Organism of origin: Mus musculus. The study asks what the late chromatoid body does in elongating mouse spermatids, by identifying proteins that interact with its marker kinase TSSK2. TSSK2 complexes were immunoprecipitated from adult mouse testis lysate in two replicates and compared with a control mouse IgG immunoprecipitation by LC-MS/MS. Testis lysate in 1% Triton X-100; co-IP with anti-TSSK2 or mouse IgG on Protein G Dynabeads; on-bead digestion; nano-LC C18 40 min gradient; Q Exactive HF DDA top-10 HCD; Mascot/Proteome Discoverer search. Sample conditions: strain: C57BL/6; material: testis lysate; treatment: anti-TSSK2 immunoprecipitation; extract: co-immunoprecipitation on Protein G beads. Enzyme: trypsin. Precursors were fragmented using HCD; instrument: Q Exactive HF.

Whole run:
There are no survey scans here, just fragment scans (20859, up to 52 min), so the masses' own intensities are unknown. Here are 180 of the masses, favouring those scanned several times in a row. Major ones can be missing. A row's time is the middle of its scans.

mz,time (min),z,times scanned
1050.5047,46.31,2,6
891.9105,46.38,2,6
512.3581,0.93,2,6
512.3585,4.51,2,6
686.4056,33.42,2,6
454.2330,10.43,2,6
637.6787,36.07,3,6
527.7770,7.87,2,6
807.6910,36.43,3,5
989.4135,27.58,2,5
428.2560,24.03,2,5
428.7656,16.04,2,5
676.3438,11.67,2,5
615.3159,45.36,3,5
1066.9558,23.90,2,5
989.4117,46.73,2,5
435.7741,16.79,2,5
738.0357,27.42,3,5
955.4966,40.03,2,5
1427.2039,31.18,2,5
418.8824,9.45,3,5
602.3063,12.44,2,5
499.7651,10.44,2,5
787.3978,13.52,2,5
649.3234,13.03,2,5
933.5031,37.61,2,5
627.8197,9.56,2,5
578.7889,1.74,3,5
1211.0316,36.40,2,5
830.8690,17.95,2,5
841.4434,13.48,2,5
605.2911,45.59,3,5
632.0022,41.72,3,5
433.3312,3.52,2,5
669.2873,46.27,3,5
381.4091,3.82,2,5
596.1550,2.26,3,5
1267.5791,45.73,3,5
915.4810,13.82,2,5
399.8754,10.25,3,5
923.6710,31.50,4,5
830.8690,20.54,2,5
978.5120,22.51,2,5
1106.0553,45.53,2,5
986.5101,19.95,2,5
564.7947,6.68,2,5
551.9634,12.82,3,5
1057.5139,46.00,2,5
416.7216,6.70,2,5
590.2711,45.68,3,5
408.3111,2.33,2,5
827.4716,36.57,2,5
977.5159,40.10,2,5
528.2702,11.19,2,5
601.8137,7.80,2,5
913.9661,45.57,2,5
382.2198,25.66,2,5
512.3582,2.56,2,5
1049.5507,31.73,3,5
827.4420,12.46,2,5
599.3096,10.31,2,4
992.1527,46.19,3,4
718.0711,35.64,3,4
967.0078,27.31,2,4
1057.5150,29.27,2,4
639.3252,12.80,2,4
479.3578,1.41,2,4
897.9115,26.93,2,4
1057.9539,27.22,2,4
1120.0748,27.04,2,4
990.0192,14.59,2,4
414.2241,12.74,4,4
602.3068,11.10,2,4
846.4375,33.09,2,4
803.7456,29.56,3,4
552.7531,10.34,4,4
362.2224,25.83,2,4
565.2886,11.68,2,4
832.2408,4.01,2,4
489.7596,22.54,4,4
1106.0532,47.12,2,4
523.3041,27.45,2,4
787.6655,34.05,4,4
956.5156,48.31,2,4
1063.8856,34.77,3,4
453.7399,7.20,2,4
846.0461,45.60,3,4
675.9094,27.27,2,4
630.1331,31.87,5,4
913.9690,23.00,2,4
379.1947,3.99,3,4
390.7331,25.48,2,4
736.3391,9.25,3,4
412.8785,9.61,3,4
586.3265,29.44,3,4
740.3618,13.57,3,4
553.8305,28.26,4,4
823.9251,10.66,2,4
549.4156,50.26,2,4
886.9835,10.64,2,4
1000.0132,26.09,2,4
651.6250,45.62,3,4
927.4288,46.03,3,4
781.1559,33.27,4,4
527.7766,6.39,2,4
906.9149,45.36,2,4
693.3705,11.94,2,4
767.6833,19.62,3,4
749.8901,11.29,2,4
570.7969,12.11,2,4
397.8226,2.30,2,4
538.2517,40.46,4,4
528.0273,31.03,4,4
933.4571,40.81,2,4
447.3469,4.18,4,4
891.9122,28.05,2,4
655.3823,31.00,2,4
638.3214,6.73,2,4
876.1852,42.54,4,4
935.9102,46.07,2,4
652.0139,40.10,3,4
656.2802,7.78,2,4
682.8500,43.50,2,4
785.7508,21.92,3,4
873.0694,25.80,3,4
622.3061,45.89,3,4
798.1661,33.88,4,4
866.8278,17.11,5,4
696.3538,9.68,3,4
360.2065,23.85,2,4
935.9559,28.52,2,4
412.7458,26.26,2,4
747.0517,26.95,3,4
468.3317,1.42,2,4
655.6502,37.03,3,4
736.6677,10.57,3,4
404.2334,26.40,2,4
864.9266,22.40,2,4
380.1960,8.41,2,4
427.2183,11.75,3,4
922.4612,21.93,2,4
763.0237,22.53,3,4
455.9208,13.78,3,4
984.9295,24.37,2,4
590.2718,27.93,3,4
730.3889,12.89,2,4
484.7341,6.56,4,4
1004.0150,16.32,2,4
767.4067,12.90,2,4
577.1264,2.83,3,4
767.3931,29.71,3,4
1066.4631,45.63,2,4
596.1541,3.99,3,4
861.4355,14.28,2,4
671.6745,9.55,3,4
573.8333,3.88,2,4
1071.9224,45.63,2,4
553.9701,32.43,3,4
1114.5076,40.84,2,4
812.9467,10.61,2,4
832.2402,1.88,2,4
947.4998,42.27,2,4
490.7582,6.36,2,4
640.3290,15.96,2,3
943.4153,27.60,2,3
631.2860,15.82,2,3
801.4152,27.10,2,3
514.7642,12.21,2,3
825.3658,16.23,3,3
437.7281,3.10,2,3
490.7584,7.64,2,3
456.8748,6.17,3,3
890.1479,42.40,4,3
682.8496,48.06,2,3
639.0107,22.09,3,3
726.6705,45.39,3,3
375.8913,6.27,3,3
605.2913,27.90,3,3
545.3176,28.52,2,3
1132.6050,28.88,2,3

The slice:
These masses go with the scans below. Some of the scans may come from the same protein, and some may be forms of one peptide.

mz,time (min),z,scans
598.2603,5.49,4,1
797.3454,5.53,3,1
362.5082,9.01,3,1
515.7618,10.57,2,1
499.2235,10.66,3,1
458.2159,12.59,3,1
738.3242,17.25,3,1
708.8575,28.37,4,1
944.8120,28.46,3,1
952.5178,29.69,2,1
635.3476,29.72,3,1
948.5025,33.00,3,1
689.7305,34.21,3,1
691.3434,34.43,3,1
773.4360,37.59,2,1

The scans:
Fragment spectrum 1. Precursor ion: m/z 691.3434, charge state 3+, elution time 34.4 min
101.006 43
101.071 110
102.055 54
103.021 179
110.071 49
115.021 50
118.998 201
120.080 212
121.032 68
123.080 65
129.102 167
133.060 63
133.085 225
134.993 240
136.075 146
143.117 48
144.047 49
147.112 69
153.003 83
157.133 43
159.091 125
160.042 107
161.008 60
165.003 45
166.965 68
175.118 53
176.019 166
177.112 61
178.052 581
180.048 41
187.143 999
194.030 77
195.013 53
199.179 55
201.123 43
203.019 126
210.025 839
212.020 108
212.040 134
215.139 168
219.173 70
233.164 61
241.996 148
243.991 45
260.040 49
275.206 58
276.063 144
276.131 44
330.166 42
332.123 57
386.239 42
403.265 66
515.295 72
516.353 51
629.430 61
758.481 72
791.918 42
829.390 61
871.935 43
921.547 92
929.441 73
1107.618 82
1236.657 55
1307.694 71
Candidates: {"TLDC[Carbamidomethyl]FQAEWYELIQKK": "secure"}
Peak labels:
147.112	y1
275.206	y2
403.265	y3
516.353	y4
629.430	y5
758.481	y6
921.547	y7
1107.618	y8
1236.657	y9
1307.694	y10
791.918	y12++
871.935	y13++
929.441	y14++
215.139	b2
330.166	b3
129.102	y1-H2O
386.239	y3-NH3
187.143	a2
101.071	Imm-Q
102.055	Imm-E
120.080	Imm-F
136.075	Imm-Y
159.091	Imm-W

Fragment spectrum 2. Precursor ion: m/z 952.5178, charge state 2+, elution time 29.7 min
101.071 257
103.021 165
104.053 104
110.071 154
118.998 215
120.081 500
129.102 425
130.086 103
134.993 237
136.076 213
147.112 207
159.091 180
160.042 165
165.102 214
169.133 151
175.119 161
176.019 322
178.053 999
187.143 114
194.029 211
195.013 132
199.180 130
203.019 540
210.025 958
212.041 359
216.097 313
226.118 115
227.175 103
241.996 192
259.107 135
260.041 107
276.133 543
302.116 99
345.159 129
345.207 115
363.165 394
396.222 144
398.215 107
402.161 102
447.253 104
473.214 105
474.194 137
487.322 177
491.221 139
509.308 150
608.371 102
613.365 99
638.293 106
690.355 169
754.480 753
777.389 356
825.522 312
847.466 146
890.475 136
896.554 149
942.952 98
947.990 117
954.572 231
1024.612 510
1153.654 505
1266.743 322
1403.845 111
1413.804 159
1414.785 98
Candidates: {"FQSQFLEAGAAPAVQLVK": "secure"}
Peak labels:
147.112	y1
487.322	y4
754.480	y7
825.522	y8
896.554	y9
1024.612	y11
1153.654	y12
1266.743	y13
1413.804	y14
276.133	b2
363.165	b3
491.221	b4
638.293	b5
129.102	y1-H2O
130.086	y1-NH3
259.107	b2-NH3
473.214	b4-H2O
474.194	b4-NH3
396.222	internal-PAVQ
509.308	internal-PAVQL
608.371	internal-PAVQLV
101.071	Imm-Q
120.081	Imm-F

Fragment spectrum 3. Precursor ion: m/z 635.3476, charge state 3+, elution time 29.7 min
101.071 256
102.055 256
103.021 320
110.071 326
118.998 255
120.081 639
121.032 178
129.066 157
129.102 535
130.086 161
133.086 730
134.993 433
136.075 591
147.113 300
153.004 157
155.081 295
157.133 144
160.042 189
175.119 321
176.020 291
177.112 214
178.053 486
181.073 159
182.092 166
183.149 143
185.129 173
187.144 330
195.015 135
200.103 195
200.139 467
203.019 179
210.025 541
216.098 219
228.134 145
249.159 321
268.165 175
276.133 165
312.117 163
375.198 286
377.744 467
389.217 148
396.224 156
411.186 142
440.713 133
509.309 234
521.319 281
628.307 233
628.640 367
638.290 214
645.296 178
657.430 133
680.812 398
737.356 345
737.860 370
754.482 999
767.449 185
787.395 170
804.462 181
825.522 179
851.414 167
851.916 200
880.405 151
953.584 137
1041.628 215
Same neutral mass as scan 2, at another charge and at about the same time. Shared peaks include scan 2's b2, b5, y1, y7 and y8.
Candidates: {"FQSQFLEAGAAPAVQLVK": "probable"}
Peak labels:
147.113	y1
657.430	y6
754.482	y7
377.744	y7++
825.522	y8
953.584	y10
276.133	b2
638.290	b5
880.405	b7
129.102	y1-H2O
130.086	y1-NH3
200.103	internal-AGA
268.165	internal-PAV
389.217	internal-QFL
396.224	internal-PAVQ
509.309	internal-PAVQL
101.071	Imm-Q
102.055	Imm-E
120.081	Imm-F

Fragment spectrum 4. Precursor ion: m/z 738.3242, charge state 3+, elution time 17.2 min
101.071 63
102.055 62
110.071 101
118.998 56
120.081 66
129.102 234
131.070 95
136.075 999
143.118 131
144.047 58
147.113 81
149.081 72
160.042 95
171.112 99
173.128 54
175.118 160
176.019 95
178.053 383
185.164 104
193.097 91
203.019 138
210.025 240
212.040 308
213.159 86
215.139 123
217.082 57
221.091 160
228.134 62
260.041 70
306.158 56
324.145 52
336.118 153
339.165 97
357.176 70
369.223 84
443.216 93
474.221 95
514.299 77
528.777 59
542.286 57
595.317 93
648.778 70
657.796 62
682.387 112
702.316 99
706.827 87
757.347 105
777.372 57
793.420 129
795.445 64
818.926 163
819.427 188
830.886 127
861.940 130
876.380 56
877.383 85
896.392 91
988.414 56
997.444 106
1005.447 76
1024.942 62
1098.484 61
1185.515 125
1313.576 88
Candidates: no confident match

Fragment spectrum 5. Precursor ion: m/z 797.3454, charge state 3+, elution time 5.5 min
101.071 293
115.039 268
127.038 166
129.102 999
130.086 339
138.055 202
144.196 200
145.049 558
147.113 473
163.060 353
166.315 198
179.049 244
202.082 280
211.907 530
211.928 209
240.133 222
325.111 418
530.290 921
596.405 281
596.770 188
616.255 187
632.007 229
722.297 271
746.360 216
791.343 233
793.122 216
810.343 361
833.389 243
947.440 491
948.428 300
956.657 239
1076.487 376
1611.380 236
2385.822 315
Candidates: {"ESGDRAGHSC[Carbamidomethyl]EKENSSEGPTQK": "probable"}
Peak labels:
147.113	y1
530.290	y5
746.360	y7
833.389	y8
947.440	y9
1076.487	y10
616.255	b6
810.343	b8
722.297	b13++
129.102	y1-H2O
130.086	y1-NH3
791.343	precursor-H2O+++
101.071	Imm-Q

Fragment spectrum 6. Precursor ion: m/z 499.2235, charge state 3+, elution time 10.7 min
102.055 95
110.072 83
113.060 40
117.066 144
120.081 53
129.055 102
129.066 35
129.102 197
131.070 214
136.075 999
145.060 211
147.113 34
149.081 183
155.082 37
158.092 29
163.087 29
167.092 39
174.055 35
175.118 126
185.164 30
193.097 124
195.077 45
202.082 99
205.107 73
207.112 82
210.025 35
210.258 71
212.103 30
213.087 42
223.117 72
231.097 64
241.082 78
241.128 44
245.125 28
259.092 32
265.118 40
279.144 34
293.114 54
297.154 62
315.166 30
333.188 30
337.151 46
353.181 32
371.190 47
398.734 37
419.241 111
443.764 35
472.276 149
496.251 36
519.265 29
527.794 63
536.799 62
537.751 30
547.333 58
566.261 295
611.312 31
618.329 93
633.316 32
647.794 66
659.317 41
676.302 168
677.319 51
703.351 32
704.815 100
Candidates: {"SGGYGGSRDYYASR": "secure"}
Peak labels:
175.118	y1
333.188	y3
496.251	y4
659.317	y5
537.751	y9++
566.261	y10++
647.794	y11++
676.302	y12++
704.815	y13++
145.060	b2
202.082	b3
158.092	y1-NH3
245.125	y2-NH3
117.066	a2
136.075	Imm-Y

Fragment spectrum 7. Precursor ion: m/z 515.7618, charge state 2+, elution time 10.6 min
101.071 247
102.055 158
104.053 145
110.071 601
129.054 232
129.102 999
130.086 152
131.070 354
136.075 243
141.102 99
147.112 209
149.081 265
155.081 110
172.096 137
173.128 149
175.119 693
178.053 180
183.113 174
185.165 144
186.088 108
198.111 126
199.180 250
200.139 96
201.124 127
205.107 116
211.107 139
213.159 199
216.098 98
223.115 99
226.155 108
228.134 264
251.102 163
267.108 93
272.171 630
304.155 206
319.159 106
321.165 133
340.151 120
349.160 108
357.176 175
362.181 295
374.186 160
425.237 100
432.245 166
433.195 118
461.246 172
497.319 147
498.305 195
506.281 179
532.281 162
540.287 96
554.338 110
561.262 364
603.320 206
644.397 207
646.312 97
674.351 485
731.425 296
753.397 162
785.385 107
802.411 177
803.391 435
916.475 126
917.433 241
Candidates: {"LNELQEER": "secure"}
Peak labels:
175.119	y1
561.262	y4
674.351	y5
803.391	y6
917.433	y7
228.134	b2
357.176	b3
785.385	y6-H2O
211.107	b2-NH3
340.151	b3-NH3
200.139	a2
101.071	Imm-Q
102.055	Imm-E

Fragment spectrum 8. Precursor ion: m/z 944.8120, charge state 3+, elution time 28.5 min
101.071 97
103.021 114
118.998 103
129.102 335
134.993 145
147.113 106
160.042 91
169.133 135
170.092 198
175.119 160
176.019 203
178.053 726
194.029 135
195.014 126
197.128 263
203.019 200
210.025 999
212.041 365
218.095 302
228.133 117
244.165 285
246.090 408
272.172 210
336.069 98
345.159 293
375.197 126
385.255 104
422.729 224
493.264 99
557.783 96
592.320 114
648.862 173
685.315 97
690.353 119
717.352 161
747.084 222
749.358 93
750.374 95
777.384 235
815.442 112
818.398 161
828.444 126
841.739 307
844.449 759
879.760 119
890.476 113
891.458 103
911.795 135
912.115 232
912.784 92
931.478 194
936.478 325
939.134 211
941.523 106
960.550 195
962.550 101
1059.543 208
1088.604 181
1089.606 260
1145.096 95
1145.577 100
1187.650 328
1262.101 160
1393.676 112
Candidates: {"VPLPFHVEQEAREGEEWERELPR": "probable"}
Peak labels:
175.119	y1
272.172	y2
385.255	y3
493.264	y7++
557.783	y8++
1262.101	y20++
841.739	y20+++
197.128	b2
169.133	a2
939.134	precursor-NH3+++
101.071	Imm-Q

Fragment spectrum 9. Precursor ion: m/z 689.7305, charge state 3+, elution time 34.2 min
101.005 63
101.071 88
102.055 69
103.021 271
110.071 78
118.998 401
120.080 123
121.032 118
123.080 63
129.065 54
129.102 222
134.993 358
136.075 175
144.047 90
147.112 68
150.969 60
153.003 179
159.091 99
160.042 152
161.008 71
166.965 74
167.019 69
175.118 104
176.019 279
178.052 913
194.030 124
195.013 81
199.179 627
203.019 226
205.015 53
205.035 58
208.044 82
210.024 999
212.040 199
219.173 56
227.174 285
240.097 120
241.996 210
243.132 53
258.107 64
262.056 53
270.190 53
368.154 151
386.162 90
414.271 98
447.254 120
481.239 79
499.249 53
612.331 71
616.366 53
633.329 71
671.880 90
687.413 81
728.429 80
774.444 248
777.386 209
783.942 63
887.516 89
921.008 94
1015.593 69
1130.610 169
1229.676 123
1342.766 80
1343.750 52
Candidates: {"IIEQQLLVDQLSAELAKR": "secure"}
Peak labels:
175.118	y1
616.366	y5
687.413	y6
774.444	y7
887.516	y8
1015.593	y9
1130.610	y10
1229.676	y11
1342.766	y12
671.880	y12++
728.429	y13++
921.008	y16++
227.174	b2
612.331	b5
783.942	y14-NH3++
199.179	a2
368.154	internal-EQQ-H2O
386.162	internal-EQQ
499.249	internal-IEQQ
101.071	Imm-Q
102.055	Imm-E

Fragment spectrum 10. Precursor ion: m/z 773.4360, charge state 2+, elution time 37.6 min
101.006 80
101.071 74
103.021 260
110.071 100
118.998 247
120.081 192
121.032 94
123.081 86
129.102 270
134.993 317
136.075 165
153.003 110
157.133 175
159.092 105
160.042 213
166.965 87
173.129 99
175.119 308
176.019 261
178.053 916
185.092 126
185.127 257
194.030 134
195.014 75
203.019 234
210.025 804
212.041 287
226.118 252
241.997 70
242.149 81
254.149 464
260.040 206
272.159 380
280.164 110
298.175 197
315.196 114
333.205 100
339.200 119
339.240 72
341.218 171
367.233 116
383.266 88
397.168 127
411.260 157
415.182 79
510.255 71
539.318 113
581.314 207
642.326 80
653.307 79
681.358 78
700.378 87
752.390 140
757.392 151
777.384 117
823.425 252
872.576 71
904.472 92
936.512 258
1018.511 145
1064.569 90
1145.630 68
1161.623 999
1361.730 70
Candidates: {"ALSLPQLAATYLER": "secure"}
Peak labels:
175.119	y1
681.358	y5
752.390	y6
823.425	y7
936.512	y8
1064.569	y9
1161.623	y10
581.314	y10++
1361.730	y12
185.127	b2
272.159	b3
254.149	b3-H2O
367.233	b4-H2O
157.133	a2
280.164	internal-SLP-H2O
298.175	internal-SLP
339.200	internal-LPQ
411.260	internal-LSLP
101.071	Imm-Q
136.075	Imm-Y

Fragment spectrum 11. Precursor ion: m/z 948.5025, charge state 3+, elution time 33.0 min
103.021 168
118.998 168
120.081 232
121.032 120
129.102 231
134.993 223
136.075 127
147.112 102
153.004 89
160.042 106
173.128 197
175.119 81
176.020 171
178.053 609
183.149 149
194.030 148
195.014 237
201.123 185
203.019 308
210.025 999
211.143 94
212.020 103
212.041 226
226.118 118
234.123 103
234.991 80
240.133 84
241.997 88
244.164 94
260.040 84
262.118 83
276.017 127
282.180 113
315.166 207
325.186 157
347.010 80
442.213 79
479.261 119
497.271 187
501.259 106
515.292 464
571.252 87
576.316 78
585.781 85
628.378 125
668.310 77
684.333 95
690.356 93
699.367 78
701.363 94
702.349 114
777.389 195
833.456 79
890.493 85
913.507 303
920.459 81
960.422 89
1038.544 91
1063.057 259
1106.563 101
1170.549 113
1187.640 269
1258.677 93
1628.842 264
Candidates: {"SLNFGSLPGAVTAPC[Carbamidomethyl]LAPTGVSWADKVK": "probable"}
Peak labels:
147.112	y1
833.456	y7
1187.640	y11
1258.677	y12
1628.842	y15
1063.057	y21++
201.123	b2
315.166	b3
129.102	y1-H2O
701.363	b7-H2O
702.349	b7-NH3
173.128	a2
226.118	internal-PGA
282.180	internal-LAP
325.186	internal-PGAV
442.213	internal-APC[Carbamidomethyl]L
497.271	internal-PGAVTA
120.081	Imm-F

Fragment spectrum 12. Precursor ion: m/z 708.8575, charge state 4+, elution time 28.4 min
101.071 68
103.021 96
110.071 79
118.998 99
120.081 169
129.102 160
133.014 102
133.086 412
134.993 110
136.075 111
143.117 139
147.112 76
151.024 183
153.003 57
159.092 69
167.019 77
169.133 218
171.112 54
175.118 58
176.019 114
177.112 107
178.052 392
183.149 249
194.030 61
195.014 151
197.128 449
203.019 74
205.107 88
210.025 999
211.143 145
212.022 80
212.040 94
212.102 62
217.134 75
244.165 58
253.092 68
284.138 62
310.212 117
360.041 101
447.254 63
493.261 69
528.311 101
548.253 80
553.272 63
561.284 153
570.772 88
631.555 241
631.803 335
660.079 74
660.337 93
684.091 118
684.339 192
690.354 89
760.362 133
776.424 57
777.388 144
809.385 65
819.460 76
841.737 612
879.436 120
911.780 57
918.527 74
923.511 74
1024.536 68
Same neutral mass as scan 8, at another charge and at about the same time. Recurring here: scan 8's b2, y1, y7++ and y20+++.
Candidates: {"VPLPFHVEQEAREGEEWERELPR": "probable"}
Peak labels:
175.118	y1
493.261	y7++
760.362	y18+++
809.385	y19+++
841.737	y20+++
631.555	y20++++
879.436	y21+++
911.780	y22+++
684.091	y22++++
197.128	b2
310.212	b3
169.133	a2
101.071	Imm-Q
110.071	Imm-H
120.081	Imm-F
159.092	Imm-W
631.803	y20++++ M+1
684.339	y22++++ M+1

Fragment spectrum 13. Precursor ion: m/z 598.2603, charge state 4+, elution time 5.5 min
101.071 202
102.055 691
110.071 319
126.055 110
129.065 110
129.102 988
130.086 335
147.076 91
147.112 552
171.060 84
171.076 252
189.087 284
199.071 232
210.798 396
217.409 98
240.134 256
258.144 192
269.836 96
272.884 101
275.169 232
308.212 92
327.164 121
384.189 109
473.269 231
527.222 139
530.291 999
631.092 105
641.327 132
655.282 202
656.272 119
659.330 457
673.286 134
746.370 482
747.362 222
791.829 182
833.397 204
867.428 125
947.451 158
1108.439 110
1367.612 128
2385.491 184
The same neutral mass as scan 5, in a different charge state and at about the same time. The peaks in common include scan 5's y1, y5, y7, y8 and y9.
Candidates: {"ESGDRAGHSC[Carbamidomethyl]EKENSSEGPTQK": "probable"}
Peak labels:
147.112	y1
275.169	y2
473.269	y4
530.291	y5
659.330	y6
746.370	y7
833.397	y8
947.451	y9
673.286	b7
129.102	y1-H2O
130.086	y1-NH3
258.144	y2-NH3
641.327	y6-H2O
199.071	b2-H2O
527.222	b5-H2O
655.282	b7-H2O
102.055	a1
189.087	a2
129.065	internal-AG
327.164	internal-PTQ
384.189	internal-GPTQ
101.071	Imm-Q
110.071	Imm-H

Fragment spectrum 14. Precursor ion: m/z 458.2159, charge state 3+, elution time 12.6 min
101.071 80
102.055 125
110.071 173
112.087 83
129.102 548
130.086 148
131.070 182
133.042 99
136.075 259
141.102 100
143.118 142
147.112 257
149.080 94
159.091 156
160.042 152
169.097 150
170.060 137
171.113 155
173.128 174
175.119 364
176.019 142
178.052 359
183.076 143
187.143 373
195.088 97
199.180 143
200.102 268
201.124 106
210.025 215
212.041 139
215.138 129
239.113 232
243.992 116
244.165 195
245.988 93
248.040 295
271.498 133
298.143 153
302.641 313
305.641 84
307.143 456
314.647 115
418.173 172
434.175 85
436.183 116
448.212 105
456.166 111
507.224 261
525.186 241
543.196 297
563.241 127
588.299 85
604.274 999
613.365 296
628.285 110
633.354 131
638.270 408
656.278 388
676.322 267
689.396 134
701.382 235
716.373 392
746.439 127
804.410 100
Candidates: {"THGC[Carbamidomethyl]SILPAEC[Carbamidomethyl]K": "secure"}
Peak labels:
147.112	y1
307.143	y2
436.183	y3
507.224	y4
604.274	y5
302.641	y5++
239.113	b2
456.166	b4
543.196	b5
656.278	b6
129.102	y1-H2O
130.086	y1-NH3
418.173	y3-H2O
525.186	b5-H2O
638.270	b6-H2O
628.285	a6
102.055	Imm-E
110.071	Imm-H
133.042	Imm-C(cam)

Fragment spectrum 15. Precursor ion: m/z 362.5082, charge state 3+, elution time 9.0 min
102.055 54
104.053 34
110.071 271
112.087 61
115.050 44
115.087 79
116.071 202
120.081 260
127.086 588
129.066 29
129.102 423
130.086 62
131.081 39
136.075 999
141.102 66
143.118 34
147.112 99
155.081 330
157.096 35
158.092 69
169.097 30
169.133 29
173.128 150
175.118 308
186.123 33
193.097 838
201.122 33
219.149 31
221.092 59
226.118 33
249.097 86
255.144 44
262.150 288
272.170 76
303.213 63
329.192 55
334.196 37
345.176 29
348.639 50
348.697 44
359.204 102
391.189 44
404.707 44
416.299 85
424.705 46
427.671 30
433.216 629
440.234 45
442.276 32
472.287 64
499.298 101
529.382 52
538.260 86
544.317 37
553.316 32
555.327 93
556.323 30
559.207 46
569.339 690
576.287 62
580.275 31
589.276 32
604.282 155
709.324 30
Candidates: {"GYGGGRFESR": "secure"}
Peak labels:
175.118	y1
262.150	y2
391.189	y3
538.260	y4
404.707	y7++
433.216	y8++
221.092	b2
158.092	y1-NH3
424.705	y8-NH3++
193.097	a2
115.050	internal-GG
102.055	Imm-E
112.087	Imm-R-NH3
120.081	Imm-F
136.075	Imm-Y

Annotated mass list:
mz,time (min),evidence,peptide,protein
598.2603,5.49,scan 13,ESGDRAGHSC[Carbamidomethyl]EKENSSEGPTQK,Spag16 (or a close relative)
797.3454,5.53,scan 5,ESGDRAGHSC[Carbamidomethyl]EKENSSEGPTQK,Spag16 (or a close relative)
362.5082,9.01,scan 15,GYGGGRFESR,Cirbp
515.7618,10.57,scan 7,LNELQEER,Scaper
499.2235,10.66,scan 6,SGGYGGSRDYYASR,Cirbp
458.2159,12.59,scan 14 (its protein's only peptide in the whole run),THGC[Carbamidomethyl]SILPAEC[Carbamidomethyl]K,Defb33 (rests on one peptide)
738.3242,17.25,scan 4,not assigned,-
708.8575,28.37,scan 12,VPLPFHVEQEAREGEEWERELPR,Prdx4
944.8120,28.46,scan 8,VPLPFHVEQEAREGEEWERELPR,Prdx4
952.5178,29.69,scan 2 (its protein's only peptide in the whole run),FQSQFLEAGAAPAVQLVK,Rpap1 (rests on one peptide)
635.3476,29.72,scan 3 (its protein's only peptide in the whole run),FQSQFLEAGAAPAVQLVK,Rpap1 (rests on one peptide)
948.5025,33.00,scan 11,SLNFGSLPGAVTAPC[Carbamidomethyl]LAPTGVSWADKVK,Scaper
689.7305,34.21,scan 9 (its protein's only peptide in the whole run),IIEQQLLVDQLSAELAKR,Kif27 (rests on one peptide)
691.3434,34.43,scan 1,TLDC[Carbamidomethyl]FQAEWYELIQKK,Spag16 (or a close relative)
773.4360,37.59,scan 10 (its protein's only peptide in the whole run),ALSLPQLAATYLER,RIKEN cDNA 1700013G24 gene (Q9DAC6) (rests on one peptide)

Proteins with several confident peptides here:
- Scans 1, 5 and 13: 2 peptides of Isoform 3 of Sperm-associated antigen 16 protein (Spag16, Q8K450-3). These scans cover residues 119-134 and 281-302 of its 405 residues. Each could also come from a close relative.
- Scans 6 and 15: 2 peptides of Cold-inducible RNA-binding protein (Cirbp, P60824). These scans cover residues 122-145 of its 172 residues.
- Scans 7 and 11: 2 peptides of S phase cyclin A-associated protein in the ER (Scaper, F8VQ70). These scans cover residues 199-226 and 651-658 of its 1398 residues.